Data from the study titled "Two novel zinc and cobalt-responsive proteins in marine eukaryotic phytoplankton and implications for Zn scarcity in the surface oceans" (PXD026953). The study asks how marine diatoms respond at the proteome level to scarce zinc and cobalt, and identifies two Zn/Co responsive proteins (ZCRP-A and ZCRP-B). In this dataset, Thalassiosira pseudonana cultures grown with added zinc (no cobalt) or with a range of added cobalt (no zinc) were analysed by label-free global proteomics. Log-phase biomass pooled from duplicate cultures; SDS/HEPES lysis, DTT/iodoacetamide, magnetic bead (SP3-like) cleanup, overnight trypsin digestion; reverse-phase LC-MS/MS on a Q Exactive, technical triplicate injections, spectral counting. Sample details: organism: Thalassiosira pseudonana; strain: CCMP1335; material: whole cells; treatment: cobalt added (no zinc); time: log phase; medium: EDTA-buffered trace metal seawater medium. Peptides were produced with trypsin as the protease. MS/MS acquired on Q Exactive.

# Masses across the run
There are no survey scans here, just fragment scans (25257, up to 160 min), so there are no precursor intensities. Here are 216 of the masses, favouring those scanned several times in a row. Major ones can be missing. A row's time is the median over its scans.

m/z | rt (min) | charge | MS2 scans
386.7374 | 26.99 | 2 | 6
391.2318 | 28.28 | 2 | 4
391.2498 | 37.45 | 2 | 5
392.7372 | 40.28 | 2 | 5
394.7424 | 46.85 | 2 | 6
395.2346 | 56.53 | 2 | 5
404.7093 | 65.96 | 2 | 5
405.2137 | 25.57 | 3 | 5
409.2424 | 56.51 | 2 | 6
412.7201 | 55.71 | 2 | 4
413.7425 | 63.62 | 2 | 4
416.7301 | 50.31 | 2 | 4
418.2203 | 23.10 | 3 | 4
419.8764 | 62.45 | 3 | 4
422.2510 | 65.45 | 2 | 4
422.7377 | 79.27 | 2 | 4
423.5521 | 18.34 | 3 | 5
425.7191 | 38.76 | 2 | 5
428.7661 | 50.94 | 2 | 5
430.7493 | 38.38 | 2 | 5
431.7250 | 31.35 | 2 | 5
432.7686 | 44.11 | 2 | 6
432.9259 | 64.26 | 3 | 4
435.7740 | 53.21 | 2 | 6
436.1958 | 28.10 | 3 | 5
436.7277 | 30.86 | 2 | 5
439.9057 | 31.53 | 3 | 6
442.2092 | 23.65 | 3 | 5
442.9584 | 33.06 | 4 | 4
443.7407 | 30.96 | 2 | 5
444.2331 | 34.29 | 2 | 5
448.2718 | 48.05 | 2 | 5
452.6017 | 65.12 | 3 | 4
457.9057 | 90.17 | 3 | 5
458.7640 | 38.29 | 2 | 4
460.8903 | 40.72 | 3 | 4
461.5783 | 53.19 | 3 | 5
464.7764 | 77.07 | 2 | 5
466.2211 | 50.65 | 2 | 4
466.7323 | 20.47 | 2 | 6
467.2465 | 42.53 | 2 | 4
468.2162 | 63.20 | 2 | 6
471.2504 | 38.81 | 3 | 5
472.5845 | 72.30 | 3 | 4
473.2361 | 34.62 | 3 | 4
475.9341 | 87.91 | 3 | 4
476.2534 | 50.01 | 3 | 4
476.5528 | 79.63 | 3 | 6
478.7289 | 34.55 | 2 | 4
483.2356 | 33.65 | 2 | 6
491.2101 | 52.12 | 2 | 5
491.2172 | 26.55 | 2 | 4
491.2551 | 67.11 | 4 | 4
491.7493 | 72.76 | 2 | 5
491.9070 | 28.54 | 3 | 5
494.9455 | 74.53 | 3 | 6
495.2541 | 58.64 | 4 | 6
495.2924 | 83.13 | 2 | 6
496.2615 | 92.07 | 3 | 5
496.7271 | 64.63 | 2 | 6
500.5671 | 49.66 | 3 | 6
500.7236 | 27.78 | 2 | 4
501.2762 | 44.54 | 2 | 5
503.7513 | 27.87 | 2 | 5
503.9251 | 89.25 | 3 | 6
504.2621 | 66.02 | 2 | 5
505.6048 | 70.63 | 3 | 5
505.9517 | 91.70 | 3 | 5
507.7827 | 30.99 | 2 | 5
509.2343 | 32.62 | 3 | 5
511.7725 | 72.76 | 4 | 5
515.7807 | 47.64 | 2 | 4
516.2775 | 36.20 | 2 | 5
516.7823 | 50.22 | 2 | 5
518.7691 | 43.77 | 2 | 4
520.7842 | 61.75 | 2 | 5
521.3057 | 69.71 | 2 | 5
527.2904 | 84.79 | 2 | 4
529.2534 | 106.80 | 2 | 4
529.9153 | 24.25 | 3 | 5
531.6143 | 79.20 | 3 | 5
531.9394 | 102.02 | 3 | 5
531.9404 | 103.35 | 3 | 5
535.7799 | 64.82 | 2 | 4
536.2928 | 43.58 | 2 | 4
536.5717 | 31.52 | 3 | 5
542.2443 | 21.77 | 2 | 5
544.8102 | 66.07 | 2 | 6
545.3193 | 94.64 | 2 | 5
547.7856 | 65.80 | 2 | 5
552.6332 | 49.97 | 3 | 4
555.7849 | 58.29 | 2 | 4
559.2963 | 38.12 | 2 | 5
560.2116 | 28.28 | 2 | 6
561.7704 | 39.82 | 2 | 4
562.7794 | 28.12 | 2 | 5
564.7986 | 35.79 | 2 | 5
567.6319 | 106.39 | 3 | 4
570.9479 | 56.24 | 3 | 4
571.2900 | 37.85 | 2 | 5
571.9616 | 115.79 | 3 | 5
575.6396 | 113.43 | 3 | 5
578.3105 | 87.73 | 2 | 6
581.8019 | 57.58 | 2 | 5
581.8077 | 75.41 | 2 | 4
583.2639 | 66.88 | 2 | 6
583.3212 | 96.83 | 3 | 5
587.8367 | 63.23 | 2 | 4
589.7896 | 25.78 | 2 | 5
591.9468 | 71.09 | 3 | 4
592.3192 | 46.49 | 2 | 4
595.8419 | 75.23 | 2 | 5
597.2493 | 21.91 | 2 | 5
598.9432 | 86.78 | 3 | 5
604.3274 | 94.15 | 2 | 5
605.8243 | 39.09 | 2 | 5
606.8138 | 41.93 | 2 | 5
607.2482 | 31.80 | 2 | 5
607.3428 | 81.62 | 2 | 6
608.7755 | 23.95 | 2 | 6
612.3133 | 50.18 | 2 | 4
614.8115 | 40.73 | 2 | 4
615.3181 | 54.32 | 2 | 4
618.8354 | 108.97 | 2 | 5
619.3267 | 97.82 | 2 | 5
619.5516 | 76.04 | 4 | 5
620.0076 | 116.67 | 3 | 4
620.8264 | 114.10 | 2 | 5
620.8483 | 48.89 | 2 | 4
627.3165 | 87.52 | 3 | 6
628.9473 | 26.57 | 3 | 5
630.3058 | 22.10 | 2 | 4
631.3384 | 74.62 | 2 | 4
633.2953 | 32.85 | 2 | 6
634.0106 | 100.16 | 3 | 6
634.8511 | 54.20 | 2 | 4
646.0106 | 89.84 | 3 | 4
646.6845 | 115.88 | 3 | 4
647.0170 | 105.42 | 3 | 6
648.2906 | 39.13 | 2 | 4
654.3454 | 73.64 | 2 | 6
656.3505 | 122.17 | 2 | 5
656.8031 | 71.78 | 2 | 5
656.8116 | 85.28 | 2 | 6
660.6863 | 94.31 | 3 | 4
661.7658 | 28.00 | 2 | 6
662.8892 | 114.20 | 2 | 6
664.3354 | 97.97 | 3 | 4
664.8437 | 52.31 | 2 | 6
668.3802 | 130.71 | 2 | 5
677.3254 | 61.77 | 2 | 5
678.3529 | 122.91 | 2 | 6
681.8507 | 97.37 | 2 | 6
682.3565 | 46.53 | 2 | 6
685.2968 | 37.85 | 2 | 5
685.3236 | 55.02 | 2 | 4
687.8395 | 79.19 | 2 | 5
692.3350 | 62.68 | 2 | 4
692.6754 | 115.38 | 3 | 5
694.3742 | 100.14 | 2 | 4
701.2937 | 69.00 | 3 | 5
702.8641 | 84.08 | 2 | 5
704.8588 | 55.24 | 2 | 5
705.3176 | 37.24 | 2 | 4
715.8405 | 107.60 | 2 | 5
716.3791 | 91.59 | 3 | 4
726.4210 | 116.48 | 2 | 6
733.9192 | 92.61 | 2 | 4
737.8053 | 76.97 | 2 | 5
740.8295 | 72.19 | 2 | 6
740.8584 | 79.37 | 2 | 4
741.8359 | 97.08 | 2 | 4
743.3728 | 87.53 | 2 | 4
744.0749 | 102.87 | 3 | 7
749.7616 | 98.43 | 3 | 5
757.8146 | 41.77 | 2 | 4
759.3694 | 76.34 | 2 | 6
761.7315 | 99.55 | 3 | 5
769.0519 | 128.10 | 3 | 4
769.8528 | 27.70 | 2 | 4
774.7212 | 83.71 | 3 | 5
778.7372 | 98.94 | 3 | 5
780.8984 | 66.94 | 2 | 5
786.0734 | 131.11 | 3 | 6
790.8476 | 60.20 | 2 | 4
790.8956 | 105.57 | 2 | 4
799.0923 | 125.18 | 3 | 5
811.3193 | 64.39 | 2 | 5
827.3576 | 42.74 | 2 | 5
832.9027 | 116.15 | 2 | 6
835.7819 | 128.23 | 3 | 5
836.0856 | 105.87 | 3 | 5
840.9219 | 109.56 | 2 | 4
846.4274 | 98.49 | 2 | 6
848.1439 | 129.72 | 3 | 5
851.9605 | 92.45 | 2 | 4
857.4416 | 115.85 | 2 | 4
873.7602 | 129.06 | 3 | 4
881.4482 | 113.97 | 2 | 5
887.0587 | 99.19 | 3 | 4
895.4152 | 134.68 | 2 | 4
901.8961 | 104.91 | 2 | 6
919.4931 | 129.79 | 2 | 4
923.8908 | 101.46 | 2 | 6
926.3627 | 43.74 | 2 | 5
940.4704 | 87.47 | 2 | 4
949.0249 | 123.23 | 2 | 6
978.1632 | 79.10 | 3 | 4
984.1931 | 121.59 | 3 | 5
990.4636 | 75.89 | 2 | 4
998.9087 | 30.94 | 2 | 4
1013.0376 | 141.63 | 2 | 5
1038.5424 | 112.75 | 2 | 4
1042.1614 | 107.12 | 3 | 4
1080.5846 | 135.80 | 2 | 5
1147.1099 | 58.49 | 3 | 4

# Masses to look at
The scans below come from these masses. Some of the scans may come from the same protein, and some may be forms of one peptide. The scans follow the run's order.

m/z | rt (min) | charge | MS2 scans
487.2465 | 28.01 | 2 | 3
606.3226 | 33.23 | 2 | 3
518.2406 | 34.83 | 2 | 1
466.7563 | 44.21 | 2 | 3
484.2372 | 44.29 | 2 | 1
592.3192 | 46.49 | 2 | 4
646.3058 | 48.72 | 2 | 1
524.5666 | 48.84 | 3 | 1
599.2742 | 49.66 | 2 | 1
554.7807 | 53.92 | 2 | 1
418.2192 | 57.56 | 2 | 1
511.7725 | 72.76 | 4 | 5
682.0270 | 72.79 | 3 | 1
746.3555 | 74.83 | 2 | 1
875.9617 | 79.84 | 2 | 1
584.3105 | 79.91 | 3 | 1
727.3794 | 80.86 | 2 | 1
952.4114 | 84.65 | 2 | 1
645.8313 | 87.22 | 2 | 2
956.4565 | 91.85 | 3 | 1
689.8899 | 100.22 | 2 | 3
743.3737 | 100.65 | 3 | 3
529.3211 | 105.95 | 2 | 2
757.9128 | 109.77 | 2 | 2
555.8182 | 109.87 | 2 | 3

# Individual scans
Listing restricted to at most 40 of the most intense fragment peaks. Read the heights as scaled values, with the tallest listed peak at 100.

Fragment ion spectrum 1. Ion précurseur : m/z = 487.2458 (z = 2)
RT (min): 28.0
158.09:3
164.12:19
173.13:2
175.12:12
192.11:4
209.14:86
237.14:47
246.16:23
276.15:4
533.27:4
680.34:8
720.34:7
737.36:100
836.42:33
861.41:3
Labelled peaks: 175.12 is y1 +R | 246.16 is y2 +A | 533.27 is y5 +GTE | 680.34 is y6 +F | 737.36 is y7 +G | 836.42 is y8 +V | 237.14 is b2 +HV | 158.09 is y1-17 | 720.34 is y7-17 | 276.15 is b3-18 | 209.14 is a2
Call: HVGFGTEAR
Reliability: 0.99
Other possibilities: none
From: ABC transporter (THAPSDRAFT_27557, B8BYH1, Thalassiosira pseudonana)

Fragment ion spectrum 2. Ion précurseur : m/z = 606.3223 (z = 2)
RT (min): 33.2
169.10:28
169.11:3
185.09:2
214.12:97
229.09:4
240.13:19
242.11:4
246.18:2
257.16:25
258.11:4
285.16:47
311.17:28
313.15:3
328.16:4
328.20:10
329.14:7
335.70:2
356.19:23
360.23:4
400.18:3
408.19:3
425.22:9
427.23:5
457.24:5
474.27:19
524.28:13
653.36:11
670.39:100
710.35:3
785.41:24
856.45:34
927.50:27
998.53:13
Labelled peaks: 246.18 is y2 +VK | 360.23 is y3 +N | 474.27 is y4 +N | 670.39 is y6 +PV | 335.70 is y6^2 | 785.41 is y7 +D | 856.45 is y8 +A | 927.50 is y9 +A | 998.53 is y10 +A | 214.12 is b3 +AAA | 285.16 is b4 +A | 356.19 is b5 +A | 427.23 is b6 +A | 457.24 is y4-17 | 653.36 is y6-17 | 257.16 is a4 | 328.20 is a5 | 229.09 is internal NN | 258.11 is internal AAD | 311.17 is internal PVN | 328.16 is internal VNN | 329.14 is internal AAAD | 425.22 is internal PVNN | 524.28 is internal PVNNV
Call: AAAAAADPVNNVK
Reliability: 0.99
Other possibilities: none
From: Uncharacterized protein (THAPSDRAFT_21710, B8BXJ7, Thalassiosira pseudonana)

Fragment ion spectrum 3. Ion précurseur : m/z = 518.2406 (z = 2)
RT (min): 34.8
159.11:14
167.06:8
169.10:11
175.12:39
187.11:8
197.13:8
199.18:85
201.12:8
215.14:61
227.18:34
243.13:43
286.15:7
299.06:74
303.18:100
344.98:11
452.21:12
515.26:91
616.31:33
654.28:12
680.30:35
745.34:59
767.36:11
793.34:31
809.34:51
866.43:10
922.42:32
Labelled peaks: 175.12 is y1 +R | 303.18 is y2 +Q | 515.26 is y4 +PD | 793.34 is y6 +YD | 243.13 is b2 +IE | 286.15 is y2-17 | 215.14 is a2
Call: IEYDPDQR
Reliability: 0.95
Other possibilities: none
From: Heat shock protein Hsp90 (THAPSDRAFT_22766, B8C311, Thalassiosira pseudonana)

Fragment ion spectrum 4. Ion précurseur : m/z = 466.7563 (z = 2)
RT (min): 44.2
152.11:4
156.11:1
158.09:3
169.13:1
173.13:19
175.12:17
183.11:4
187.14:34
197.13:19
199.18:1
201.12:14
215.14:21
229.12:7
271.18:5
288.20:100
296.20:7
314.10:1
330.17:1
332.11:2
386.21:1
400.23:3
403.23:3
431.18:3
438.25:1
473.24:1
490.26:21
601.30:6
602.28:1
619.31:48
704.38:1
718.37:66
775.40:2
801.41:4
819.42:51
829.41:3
Labelled peaks: 175.12 is y1 +R | 288.20 is y2 +I | 403.23 is y3 +D | 490.26 is y4 +S | 619.31 is y5 +E | 718.37 is y6 +V | 819.42 is y7 +T | 215.14 is b2 +IT | 158.09 is y1-17 | 271.18 is y2-17 | 386.21 is y3-17 | 473.24 is y4-17 | 601.30 is y5-18 | 602.28 is y5-17 | 801.41 is y7-18 | 197.13 is b2-18 | 296.20 is b3-18 | 187.14 is a2 | 173.13 is internal TV-28 | 183.11 is internal TV-18 | 201.12 is internal TV | 229.12 is internal VE | 314.10 is internal ESD-18 | 330.17 is internal TVE | 332.11 is internal ESD | 431.18 is internal VESD
Call: ITVESDIR
Reliability: 0.99
Other possibilities: none
From: ABC transporter (THAPSDRAFT_27557, B8BYH1, Thalassiosira pseudonana)

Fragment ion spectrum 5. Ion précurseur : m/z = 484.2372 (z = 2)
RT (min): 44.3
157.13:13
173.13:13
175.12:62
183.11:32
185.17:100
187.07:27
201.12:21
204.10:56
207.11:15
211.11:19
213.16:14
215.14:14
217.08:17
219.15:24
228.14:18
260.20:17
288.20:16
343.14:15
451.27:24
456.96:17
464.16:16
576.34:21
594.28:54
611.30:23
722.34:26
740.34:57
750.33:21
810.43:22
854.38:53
Labelled peaks: 175.12 is y1 +R | 288.20 is y2 +I | 451.27 is y3 +Y | 611.30 is y4 +C[Carbamidomethyl] | 740.34 is y5 +E | 854.38 is y6 +N | 228.14 is b2 +LN | 722.34 is y5-18 | 211.11 is b2-17
Call: LNEC[Carbamidomethyl]YIR
Reliability: 0.99
Other possibilities: none
From: U6 snRNA-associated Sm-like protein LSm4 (LSM4, B8LDZ7, Thalassiosira pseudonana)

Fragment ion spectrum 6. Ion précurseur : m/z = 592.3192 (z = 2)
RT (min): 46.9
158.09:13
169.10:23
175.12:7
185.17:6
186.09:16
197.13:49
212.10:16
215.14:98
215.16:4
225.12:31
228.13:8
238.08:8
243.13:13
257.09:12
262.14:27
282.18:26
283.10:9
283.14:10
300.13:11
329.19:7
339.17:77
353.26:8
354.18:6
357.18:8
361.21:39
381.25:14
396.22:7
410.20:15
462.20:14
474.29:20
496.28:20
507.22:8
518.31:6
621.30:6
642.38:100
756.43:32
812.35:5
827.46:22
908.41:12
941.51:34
Labelled peaks: 262.14 is y2 +DK | 361.21 is y3 +V | 474.29 is y4 +I | 642.38 is y6 +PA | 756.43 is y7 +N | 827.46 is y8 +A | 941.51 is y9 +N | 243.13 is b2 +EL | 357.18 is b3 +N | 225.12 is b2-18 | 339.17 is b3-18 | 410.20 is b4-18 | 621.30 is b6-18 | 215.14 is a2 | 158.09 is internal NA-28 | 169.10 is internal PA | 186.09 is internal NA | 212.10 is internal NP | 228.13 is internal LN | 282.18 is internal PAI | 283.14 is internal ANP | 300.13 is internal NAN | 354.18 is internal ANPA | 381.25 is internal PAIV | 396.22 is internal NPAI | 496.28 is internal PAIVD
Call: ELNANPAIVDK
Reliability: 0.99
Other possibilities: none
From: Uncharacterized protein (THAPSDRAFT_21710, B8BXJ7, Thalassiosira pseudonana)

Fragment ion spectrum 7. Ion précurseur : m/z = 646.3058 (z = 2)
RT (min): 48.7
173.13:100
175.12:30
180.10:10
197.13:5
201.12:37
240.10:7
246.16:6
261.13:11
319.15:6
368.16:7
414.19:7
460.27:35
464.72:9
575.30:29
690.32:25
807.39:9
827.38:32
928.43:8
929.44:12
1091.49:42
Labelled peaks: 175.12 is y1 +R | 460.27 is y3 +WV | 575.30 is y4 +D | 690.32 is y5 +D | 827.38 is y6 +H | 414.19 is y6^2 | 928.43 is y7 +T | 464.72 is y7^2 | 1091.49 is y8 +Y | 201.12 is b2 +TV | 173.13 is a2
Call: TVYTHDDWVR
Reliability: 0.99
Other possibilities: none
From: Uncharacterized protein (THAPSDRAFT_4819, B8C0D8, Thalassiosira pseudonana)

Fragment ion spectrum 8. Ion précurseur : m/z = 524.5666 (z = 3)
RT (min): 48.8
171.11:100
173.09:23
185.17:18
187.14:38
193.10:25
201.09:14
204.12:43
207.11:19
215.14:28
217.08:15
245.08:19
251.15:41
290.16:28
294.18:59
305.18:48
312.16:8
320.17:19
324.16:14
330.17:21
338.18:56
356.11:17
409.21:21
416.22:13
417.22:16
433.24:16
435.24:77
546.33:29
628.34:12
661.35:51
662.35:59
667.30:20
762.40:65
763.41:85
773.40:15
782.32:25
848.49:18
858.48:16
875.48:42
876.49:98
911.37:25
Labelled peaks: 294.18 is y2 +FK | 409.21 is y3 +D | 667.30 is y5 +EE | 782.32 is y6 +D | 911.37 is y7 +E | 251.15 is b2 +HL | 338.18 is b3 +S | 435.24 is b4 +P | 320.17 is b3-18 | 417.22 is b4-18 | 324.16 is internal PPE
Call: HLSPPEEDEEDFK
Reliability: 0.99
Other possibilities: none
From: Uncharacterized protein (THAPSDRAFT_4819, B8C0D8, Thalassiosira pseudonana)

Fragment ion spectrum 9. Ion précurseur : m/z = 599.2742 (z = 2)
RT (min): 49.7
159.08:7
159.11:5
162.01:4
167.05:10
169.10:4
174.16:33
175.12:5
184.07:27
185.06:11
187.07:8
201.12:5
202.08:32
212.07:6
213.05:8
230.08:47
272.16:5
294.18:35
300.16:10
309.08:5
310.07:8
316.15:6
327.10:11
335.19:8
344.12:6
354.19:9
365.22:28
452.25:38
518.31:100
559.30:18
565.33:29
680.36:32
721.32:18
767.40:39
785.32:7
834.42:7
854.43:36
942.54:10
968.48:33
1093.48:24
Labelled peaks: 294.18 is y2 +FK | 365.22 is y3 +A | 452.25 is y4 +S | 565.33 is y5 +L | 680.36 is y6 +D | 767.40 is y7 +S | 854.43 is y8 +S | 968.48 is y9 +N | 230.08 is b2 +ND | 344.12 is b3 +N | 212.07 is b2-18 | 213.05 is b2-17 | 327.10 is b3-17 | 202.08 is a2 | 159.08 is internal SA | 201.12 is internal LS | 316.15 is internal SDL
Call: NDNSSDLSAFK
Reliability: 0.99
Other possibilities: none
From: Uncharacterized protein (THAPSDRAFT_4821, B8C0E0, Thalassiosira pseudonana)

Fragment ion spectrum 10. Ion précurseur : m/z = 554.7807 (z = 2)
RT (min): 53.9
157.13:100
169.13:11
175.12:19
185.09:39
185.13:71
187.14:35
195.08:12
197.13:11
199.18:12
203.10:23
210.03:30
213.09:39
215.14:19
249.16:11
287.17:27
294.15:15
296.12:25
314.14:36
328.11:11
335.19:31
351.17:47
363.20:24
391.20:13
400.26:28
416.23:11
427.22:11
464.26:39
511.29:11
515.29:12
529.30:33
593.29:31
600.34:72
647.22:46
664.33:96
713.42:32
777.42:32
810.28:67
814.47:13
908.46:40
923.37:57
Labelled peaks: 294.15 is y2 +M[Oxidation]K | 351.17 is y3 +G | 464.26 is y4 +L | 593.29 is y5 +E | 664.33 is y6 +A | 777.42 is y7 +L | 287.17 is y3-64 | 400.26 is y4-64 | 529.30 is y5-64 | 600.34 is y6-64 | 713.42 is y7-64 | 814.47 is y8-64 | 213.09 is b2-18 | 314.14 is b3-18 | 427.22 is b4-18 | 203.10 is a2
Call: ETTLAELGM[Oxidation]K
Reliability: 0.99
Other possibilities: none
From: Uncharacterized protein (THAPSDRAFT_5638, B8C3G9, Thalassiosira pseudonana)

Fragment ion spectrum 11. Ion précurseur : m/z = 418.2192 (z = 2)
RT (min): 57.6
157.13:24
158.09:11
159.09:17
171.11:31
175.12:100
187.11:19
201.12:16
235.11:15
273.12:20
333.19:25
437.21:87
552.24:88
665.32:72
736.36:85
Labelled peaks: 175.12 is y1 +R | 437.21 is y3 +FD | 552.24 is y4 +D | 665.32 is y5 +I | 736.36 is y6 +A | 171.11 is b2 +VA | 158.09 is y1-17 | 273.12 is y2-17
Call: VAIDFDR
Reliability: 0.99
Other possibilities: none
From: Uncharacterized protein (THAPSDRAFT_3308, B8BXF0, Thalassiosira pseudonana)

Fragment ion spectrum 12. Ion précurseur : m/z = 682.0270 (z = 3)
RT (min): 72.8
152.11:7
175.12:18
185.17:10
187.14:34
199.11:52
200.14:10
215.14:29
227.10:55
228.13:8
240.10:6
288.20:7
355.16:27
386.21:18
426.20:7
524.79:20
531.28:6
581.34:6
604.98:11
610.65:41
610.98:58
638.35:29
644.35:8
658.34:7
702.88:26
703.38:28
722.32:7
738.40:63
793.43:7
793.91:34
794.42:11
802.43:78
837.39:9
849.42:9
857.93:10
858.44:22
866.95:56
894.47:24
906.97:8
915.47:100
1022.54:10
Labelled peaks: 175.12 is y1 +R | 386.21 is y3 +PN | 524.79 is y9^2 | 581.34 is y10^2 +I | 638.35 is y11^2 +N | 702.88 is y12^2 +E | 738.40 is y13^2 +A | 802.43 is y14^2 +Q | 866.95 is y15^2 +E | 915.47 is y16^2 +P | 610.65 is y16^3 | 215.14 is b2 +LT | 793.43 is y14-18^2 | 793.91 is y14-17^2 | 858.44 is y15-17^2 | 906.97 is y16-17^2 | 187.14 is a2 | 1022.54 is prec^2 | 199.11 is internal TP | 200.14 is internal NI-28 | 227.10 is internal PE | 228.13 is internal NI | 355.16 is internal PEQ | 426.20 is internal PEQA | 610.98 is y16^3+i | 703.38 is y12^2+i
Call: LTPEQAENIINAAHRPNR
Reliability: 0.99
Other possibilities: none
From: Uncharacterized protein (THAPSDRAFT_4819, B8C0D8, Thalassiosira pseudonana)

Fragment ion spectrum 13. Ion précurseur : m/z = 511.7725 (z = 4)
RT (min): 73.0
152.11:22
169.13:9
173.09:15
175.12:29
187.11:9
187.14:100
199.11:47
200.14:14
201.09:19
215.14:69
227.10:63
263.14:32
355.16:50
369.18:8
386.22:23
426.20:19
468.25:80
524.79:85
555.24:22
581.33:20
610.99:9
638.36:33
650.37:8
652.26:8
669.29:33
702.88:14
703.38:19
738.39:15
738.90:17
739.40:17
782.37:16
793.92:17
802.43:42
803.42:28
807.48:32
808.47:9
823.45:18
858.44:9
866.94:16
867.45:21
The same neutral mass as scan 12, in a different charge state and at about the same time. Shared peaks include that scan's y3, y9^2, y10^2, y11^2, y12^2, y13^2, y14^2 and y15^2.
Labelled peaks: 175.12 is y1 +R | 386.22 is y3 +PN | 468.25 is y8^2 | 524.79 is y9^2 +I | 581.33 is y10^2 +I | 638.36 is y11^2 +N | 702.88 is y12^2 +E | 738.39 is y13^2 +A | 802.43 is y14^2 +Q | 866.94 is y15^2 +E | 215.14 is b2 +LT | 793.92 is y14-17^2 | 858.44 is y15-17^2 | 187.14 is a2 | 173.09 is internal AE-28 | 199.11 is internal TP | 201.09 is internal AE | 227.10 is internal PE | 355.16 is internal PEQ | 426.20 is internal PEQA | 555.24 is internal PEQAE | 669.29 is internal PEQAEN | 703.38 is y12^2+i | 738.90 is y13^2+i | 739.40 is y13^2+2i | 867.45 is y15^2+i
Call: LTPEQAENIINAAHRPNR
Reliability: 0.99
Other possibilities: none
From: Uncharacterized protein (THAPSDRAFT_4819, B8C0D8, Thalassiosira pseudonana)

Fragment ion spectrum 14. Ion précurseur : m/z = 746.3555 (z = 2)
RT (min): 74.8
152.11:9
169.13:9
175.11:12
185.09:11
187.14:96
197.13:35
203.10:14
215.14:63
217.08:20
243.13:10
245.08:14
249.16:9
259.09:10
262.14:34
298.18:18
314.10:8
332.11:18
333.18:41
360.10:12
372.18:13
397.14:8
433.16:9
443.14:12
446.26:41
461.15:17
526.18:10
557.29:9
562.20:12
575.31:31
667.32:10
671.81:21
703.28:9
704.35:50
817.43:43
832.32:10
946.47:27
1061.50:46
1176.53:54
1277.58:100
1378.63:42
Labelled peaks: 262.14 is y2 +DK | 333.18 is y3 +A | 446.26 is y4 +L | 575.31 is y5 +E | 704.35 is y6 +E | 817.43 is y7 +I | 946.47 is y8 +E | 1061.50 is y9 +D | 1176.53 is y10 +D | 1277.58 is y11 +T | 1378.63 is y12 +T | 215.14 is b2 +IT | 557.29 is y5-18 | 197.13 is b2-18 | 298.18 is b3-18 | 187.14 is a2 | 175.11 is internal TT-28 | 185.09 is internal TT-18 | 203.10 is internal TT | 217.08 is internal TD | 243.13 is internal EI | 245.08 is internal DE | 259.09 is internal EE | 314.10 is internal TDD-18 | 332.11 is internal TDD | 360.10 is internal DDE | 372.18 is internal EIE | 433.16 is internal TTDD | 461.15 is internal TDDE
Call: ITTDDEIEELADK
Reliability: 0.99
Other possibilities: none
From: ABC transporter (THAPSDRAFT_27557, B8BYH1, Thalassiosira pseudonana)

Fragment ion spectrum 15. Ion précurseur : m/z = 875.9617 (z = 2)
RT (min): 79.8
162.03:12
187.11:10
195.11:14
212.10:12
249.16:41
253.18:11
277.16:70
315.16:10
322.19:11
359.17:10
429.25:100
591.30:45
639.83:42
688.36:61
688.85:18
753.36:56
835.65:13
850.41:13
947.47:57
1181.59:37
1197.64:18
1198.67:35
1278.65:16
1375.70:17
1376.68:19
Labelled peaks: 429.25 is y4 | 1181.59 is y11 | 591.30 is y11^2 | 1278.65 is y12 +P | 639.83 is y12^2 | 1375.70 is y13 +P | 688.36 is y13^2 | 277.16 is b2 +IY | 249.16 is a2 | 195.11 is internal PP | 212.10 is internal PN
Call: IYVPPPPQPFADPNAK
Reliability: 0.90
Other possibilities: none
From: Uncharacterized protein (THAPSDRAFT_21710, B8BXJ7, Thalassiosira pseudonana)

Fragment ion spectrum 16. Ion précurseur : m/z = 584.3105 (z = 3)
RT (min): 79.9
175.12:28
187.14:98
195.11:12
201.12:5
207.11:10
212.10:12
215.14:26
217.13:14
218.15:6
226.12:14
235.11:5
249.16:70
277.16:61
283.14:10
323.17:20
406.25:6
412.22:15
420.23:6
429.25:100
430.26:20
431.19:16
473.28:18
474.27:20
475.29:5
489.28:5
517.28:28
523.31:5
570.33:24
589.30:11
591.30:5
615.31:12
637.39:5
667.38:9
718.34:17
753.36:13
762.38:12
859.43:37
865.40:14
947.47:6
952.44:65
The same neutral mass as scan 15, in a different charge state and at about the same time. The peaks in common include that scan's b2, y4 and y11^2.
Labelled peaks: 218.15 is y2 +AK | 429.25 is y4 +PN | 615.31 is y6 +AD | 762.38 is y7 +F | 859.43 is y8 +P | 591.30 is y11^2 +PPQ | 277.16 is b2 +IY | 473.28 is b4 +VP | 570.33 is b5 +P | 667.38 is b6 +P | 201.12 is y2-17 | 412.22 is y4-17 | 249.16 is a2 | 195.11 is internal PP | 212.10 is internal PN | 226.12 is internal PQ | 283.14 is internal PNA | 323.17 is internal PPQ | 420.23 is internal PPPQ | 431.19 is internal PFAD | 517.28 is internal PPPPQ
Call: IYVPPPPQPFADPNAK
Reliability: 0.99
Other possibilities: none
From: Uncharacterized protein (THAPSDRAFT_21710, B8BXJ7, Thalassiosira pseudonana)

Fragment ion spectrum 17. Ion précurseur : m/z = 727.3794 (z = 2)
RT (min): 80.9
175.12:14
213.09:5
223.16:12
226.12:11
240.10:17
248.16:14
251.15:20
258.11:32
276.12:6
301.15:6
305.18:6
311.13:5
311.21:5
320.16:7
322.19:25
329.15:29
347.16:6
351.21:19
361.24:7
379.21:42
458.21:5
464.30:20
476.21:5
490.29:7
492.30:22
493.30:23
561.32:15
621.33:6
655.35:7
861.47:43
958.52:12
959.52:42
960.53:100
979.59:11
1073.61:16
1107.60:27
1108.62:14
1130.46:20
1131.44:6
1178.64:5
Labelled peaks: 248.16 is y2 +TK | 361.24 is y3 +L | 490.29 is y4 +E | 561.32 is y5 +A | 861.47 is y8 +SNV | 960.53 is y9 +V | 1107.60 is y10 +F | 1178.64 is y11 +A | 276.12 is b3 +SST | 347.16 is b4 +A | 379.21 is y7-17^2 | 258.11 is b3-18 | 329.15 is b4-18 | 476.21 is b5-18 | 301.15 is internal VSN | 320.16 is internal TAF
Call: SSTAFVSNVAELTK
Reliability: 0.99
Other possibilities: none
From: Uncharacterized protein (THAPSDRAFT_976, B8BSZ5, Thalassiosira pseudonana)

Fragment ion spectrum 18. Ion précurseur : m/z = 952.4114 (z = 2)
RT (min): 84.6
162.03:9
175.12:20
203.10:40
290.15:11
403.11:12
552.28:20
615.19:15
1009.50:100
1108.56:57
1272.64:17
Labelled peaks: 175.12 is y1 +R | 290.15 is y2 +D | 552.28 is y4 +YV | 1009.50 is y8 | 1108.56 is y9 +V | 615.19 is b6-18 | 203.10 is a2 | 403.11 is internal GDDD
Call: TEGDDDYVSLQEYVDR
Reliability: 0.90
Other possibilities: none
From: Heat shock protein Hsp90 (THAPSDRAFT_22766, B8C311, Thalassiosira pseudonana)

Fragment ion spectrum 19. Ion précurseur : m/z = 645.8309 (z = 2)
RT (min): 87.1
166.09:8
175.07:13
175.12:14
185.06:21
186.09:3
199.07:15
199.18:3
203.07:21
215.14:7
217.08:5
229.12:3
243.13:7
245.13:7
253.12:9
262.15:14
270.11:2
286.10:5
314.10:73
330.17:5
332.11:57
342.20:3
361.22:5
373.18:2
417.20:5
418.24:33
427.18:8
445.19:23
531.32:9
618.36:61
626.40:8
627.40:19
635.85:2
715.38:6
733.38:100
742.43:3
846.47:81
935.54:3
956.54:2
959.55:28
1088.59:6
Labelled peaks: 175.12 is y1 +R | 262.15 is y2 +S | 361.22 is y3 +V | 418.24 is y4 +G | 531.32 is y5 +L | 618.36 is y6 +S | 733.38 is y7 +D | 846.47 is y8 +L | 959.55 is y9 +L | 1088.59 is y10 +E | 203.07 is b2 +DS | 332.11 is b3 +E | 445.19 is b4 +L | 245.13 is y2-17 | 715.38 is y7-18 | 185.06 is b2-18 | 314.10 is b3-18 | 427.18 is b4-18 | 175.07 is a2 | 417.20 is a4 | 199.07 is internal SE-18 | 215.14 is internal EL-28 | 217.08 is internal SE | 229.12 is internal LD | 243.13 is internal EL | 330.17 is internal SEL | 342.20 is internal LLD | 373.18 is internal DSLG
Call: DSELLDSLGVSR
Reliability: 0.99
Other possibilities: none
From: ABC transporter (THAPSDRAFT_27557, B8BYH1, Thalassiosira pseudonana)

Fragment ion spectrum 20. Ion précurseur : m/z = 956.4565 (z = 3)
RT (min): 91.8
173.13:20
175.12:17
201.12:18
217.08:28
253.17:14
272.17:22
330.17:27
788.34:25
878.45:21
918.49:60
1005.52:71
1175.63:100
Labelled peaks: 175.12 is y1 +R | 272.17 is y2 +P | 918.49 is y7 | 1005.52 is y8 +S | 1175.63 is y10 +GL | 201.12 is b2 +SL | 173.13 is a2 | 330.17 is internal ETV
Call: SLTEM[Oxidation]KDDGPSAGGETVGLSPLC[Carbamidomethyl]LYPR selected as M+1
Reliability: 0.55
Other possibilities: another sequence or form, 0.45
From: Uncharacterized protein (THAPSDRAFT_4821, B8C0E0, Thalassiosira pseudonana), if the peptide is right

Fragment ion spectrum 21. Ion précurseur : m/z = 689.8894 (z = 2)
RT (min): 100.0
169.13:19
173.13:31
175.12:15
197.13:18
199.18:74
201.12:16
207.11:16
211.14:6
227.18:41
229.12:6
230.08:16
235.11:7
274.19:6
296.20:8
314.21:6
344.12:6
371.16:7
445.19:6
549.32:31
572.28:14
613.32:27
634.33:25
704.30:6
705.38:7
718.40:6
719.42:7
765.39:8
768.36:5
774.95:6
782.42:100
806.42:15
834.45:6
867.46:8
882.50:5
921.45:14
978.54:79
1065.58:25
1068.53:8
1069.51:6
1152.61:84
Labelled peaks: 175.12 is y1 +R | 572.28 is y4 +FYS | 782.42 is y6 +PL | 978.54 is y8 +PV | 1065.58 is y9 +S | 1152.61 is y10 +S | 227.18 is b2 +LL | 314.21 is b3 +S | 765.39 is y6-17 | 296.20 is b3-18 | 199.18 is a2 | 169.13 is internal PV-28 | 173.13 is internal LS-28 | 197.13 is internal PV | 201.12 is internal LS | 211.14 is internal PL
Call: LLSSPVPLFYSR
Reliability: 0.99
Other possibilities: none
From: Uncharacterized protein (THAPSDRAFT_4819, B8C0D8, Thalassiosira pseudonana)

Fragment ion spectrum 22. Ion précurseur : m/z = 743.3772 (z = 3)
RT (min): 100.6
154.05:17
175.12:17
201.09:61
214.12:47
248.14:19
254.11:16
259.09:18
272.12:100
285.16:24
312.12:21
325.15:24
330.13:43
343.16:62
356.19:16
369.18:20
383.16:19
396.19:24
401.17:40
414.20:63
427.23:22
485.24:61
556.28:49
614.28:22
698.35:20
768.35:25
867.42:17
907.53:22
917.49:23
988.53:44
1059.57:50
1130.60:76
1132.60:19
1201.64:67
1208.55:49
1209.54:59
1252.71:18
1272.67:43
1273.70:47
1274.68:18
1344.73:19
Labelled peaks: 917.49 is y8 | 988.53 is y9 +A | 1059.57 is y10 +A | 1130.60 is y11 +A | 1201.64 is y12 +A | 1272.67 is y13 +A | 272.12 is b3 +AAE | 401.17 is b4 +E | 614.28 is b7 +AAA | 254.11 is b3-18 | 383.16 is b4-18 | 214.12 is internal AAA | 285.16 is internal AAAA | 312.12 is internal AEE-18 | 330.13 is internal AEE | 343.16 is internal EAAA
Call: AAEEAAAAEAAAAAAAALAEEEKK
Reliability: 0.90
Other possibilities: none
From: Uncharacterized protein (THAPSDRAFT_976, B8BSZ5, Thalassiosira pseudonana)

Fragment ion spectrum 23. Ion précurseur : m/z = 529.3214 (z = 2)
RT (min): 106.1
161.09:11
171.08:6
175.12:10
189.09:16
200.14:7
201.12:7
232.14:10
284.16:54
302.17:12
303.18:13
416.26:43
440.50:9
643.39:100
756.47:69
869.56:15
Labelled peaks: 175.12 is y1 +R | 232.14 is y2 +G | 303.18 is y3 +A | 416.26 is y4 +L | 643.39 is y6 +NI | 756.47 is y7 +L | 869.56 is y8 +L | 189.09 is b2 +TS | 302.17 is b3 +L | 171.08 is b2-18 | 284.16 is b3-18 | 161.09 is a2 | 201.12 is internal SL
Call: TSLLNILAGR
Reliability: 0.98
Other possibilities: none
From: ABC transporter (THAPSDRAFT_27557, B8BYH1, Thalassiosira pseudonana)

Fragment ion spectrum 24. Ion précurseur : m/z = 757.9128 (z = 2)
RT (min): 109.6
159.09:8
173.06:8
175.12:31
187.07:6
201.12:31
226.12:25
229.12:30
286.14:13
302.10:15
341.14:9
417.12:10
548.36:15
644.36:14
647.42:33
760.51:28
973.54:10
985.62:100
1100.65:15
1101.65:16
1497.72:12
Labelled peaks: 175.12 is y1 +R | 548.36 is y4 +FLL | 647.42 is y5 +V | 760.51 is y6 +I | 985.62 is y8 +PQ | 1100.65 is y9 +D | 229.12 is b2 +LD | 286.14 is b3 +G | 201.12 is a2 | 173.06 is internal DG | 187.07 is internal GE | 226.12 is internal PQ | 302.10 is internal DGE | 341.14 is internal DPQ | 417.12 is internal DGED | 1101.65 is y9+i
Call: LDGEDPQIVFLLR
Reliability: 0.99
Other possibilities: none
From: Uncharacterized protein (THAPSDRAFT_21710, B8BXJ7, Thalassiosira pseudonana)

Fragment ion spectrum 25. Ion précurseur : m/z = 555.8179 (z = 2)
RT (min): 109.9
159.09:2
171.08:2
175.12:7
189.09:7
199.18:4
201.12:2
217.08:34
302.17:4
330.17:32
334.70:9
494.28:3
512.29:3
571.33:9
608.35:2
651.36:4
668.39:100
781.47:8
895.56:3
Labelled peaks: 175.12 is y1 +R | 571.33 is y4 +PWL | 668.39 is y5 +P | 334.70 is y5^2 | 781.47 is y6 +I | 217.08 is b2 +TD | 330.17 is b3 +L | 651.36 is y5-17 | 189.09 is a2 | 302.17 is a3 | 494.28 is internal IPPW | 159.09 is imm(W)
Call: TDLIPPWLR
Reliability: 0.99
Other possibilities: none
From: ABC transporter (THAPSDRAFT_27557, B8BYH1, Thalassiosira pseudonana)

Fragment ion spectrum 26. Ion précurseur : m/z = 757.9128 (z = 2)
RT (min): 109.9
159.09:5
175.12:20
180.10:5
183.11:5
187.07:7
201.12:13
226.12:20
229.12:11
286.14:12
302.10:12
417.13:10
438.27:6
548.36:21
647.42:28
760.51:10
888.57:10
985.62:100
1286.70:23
Same precursor as scan 24 and at about the same time. Recurring here: scan 24's b2, b3, y1, y4, y5, y6 and y8.
Labelled peaks: 175.12 is y1 +R | 548.36 is y4 +FLL | 647.42 is y5 +V | 760.51 is y6 +I | 888.57 is y7 +Q | 985.62 is y8 +P | 1286.70 is y11 +GED | 229.12 is b2 +LD | 286.14 is b3 +G | 201.12 is a2 | 187.07 is internal GE | 226.12 is internal PQ | 302.10 is internal DGE | 417.13 is internal DGED | 438.27 is internal PQIV
Call: LDGEDPQIVFLLR
Reliability: 0.99
Other possibilities: none
From: Uncharacterized protein (THAPSDRAFT_21710, B8BXJ7, Thalassiosira pseudonana)

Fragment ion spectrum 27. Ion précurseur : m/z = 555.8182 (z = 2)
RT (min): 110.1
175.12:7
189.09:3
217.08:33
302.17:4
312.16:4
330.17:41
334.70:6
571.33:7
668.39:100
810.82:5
The same precursor as scan 25 and at about the same time. Shared peaks include that scan's b2, b3, y1, y4, y5 and y5^2.
Labelled peaks: 175.12 is y1 +R | 571.33 is y4 +PWL | 668.39 is y5 +P | 334.70 is y5^2 | 217.08 is b2 +TD | 330.17 is b3 +L | 312.16 is b3-18 | 189.09 is a2 | 302.17 is a3
Call: TDLIPPWLR
Reliability: 0.99
Other possibilities: none
From: ABC transporter (THAPSDRAFT_27557, B8BYH1, Thalassiosira pseudonana)

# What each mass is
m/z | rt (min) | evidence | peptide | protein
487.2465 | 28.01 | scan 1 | HVGFGTEAR | ABC transporter (B8BYH1)
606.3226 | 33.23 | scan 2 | AAAAAADPVNNVK | Uncharacterized protein (B8BXJ7)
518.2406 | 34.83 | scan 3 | IEYDPDQR | Heat shock protein Hsp90 (B8C311)
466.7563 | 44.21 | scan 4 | ITVESDIR | ABC transporter (B8BYH1)
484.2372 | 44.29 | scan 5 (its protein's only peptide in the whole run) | LNEC[Carbamidomethyl]YIR | LSM4 (rests on one peptide)
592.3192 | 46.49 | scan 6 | ELNANPAIVDK | Uncharacterized protein (B8BXJ7)
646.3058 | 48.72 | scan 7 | TVYTHDDWVR | Uncharacterized protein (B8C0D8)
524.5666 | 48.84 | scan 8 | HLSPPEEDEEDFK | Uncharacterized protein (B8C0D8)
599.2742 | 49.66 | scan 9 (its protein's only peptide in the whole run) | NDNSSDLSAFK | Uncharacterized protein (B8C0E0) (rests on one peptide)
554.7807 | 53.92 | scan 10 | ETTLAELGM[Oxidation]K | Uncharacterized protein (B8C3G9)
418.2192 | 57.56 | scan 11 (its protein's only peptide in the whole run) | VAIDFDR | Uncharacterized protein (B8BXF0) (rests on one peptide)
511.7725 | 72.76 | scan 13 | LTPEQAENIINAAHRPNR | Uncharacterized protein (B8C0D8)
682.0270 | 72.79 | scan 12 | LTPEQAENIINAAHRPNR | Uncharacterized protein (B8C0D8)
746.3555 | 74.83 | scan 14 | ITTDDEIEELADK | ABC transporter (B8BYH1)
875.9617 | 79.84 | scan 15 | IYVPPPPQPFADPNAK | Uncharacterized protein (B8BXJ7)
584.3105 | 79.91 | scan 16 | IYVPPPPQPFADPNAK | Uncharacterized protein (B8BXJ7)
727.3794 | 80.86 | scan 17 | SSTAFVSNVAELTK | Uncharacterized protein (B8BSZ5)
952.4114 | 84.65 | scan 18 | TEGDDDYVSLQEYVDR | Heat shock protein Hsp90 (B8C311)
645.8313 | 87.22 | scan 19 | DSELLDSLGVSR | ABC transporter (B8BYH1)
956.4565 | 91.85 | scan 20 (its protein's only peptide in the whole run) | SLTEM[Oxidation]KDDGPSAGGETVGLSPLC[Carbamidomethyl]LYPR selected as M+1 (uncertain) | Uncharacterized protein (B8C0E0), if the peptide is right (rests on one peptide)
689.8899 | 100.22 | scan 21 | LLSSPVPLFYSR | Uncharacterized protein (B8C0D8)
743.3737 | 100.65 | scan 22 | AAEEAAAAEAAAAAAAALAEEEKK | Uncharacterized protein (B8BSZ5)
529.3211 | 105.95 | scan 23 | TSLLNILAGR | ABC transporter (B8BYH1)
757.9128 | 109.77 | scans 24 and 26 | LDGEDPQIVFLLR | Uncharacterized protein (B8BXJ7)
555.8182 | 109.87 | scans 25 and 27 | TDLIPPWLR | ABC transporter (B8BYH1)

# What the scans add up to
- Scans 1, 4, 14, 19, 23, 25 and 27: 6 peptides of ABC transporter (THAPSDRAFT_27557, B8BYH1, Thalassiosira pseudonana). These scans cover residues 69-78, 85-92, 139-151, 315-326, 337-345 and 527-535 of its 613 residues.
- Scans 2, 6, 15, 16, 24 and 26: 4 peptides of Uncharacterized protein (THAPSDRAFT_21710, B8BXJ7, Thalassiosira pseudonana). These scans cover residues 63-75, 96-124 and 306-316 of its 399 residues.
- Scans 3 and 18: 2 peptides of Heat shock protein Hsp90 (THAPSDRAFT_22766, B8C311, Thalassiosira pseudonana). These scans cover residues 52-59 and 441-456 of its 710 residues.
- Scans 7, 8, 12, 13 and 21: 4 peptides of Uncharacterized protein (THAPSDRAFT_4819, B8C0D8, Thalassiosira pseudonana). These scans cover residues 25-34, 203-215, 222-239 and 278-289 of its 390 residues.
- Scans 17 and 22: 2 peptides of Uncharacterized protein (THAPSDRAFT_976, B8BSZ5, Thalassiosira pseudonana). These scans cover residues 89-126 of its 173 residues.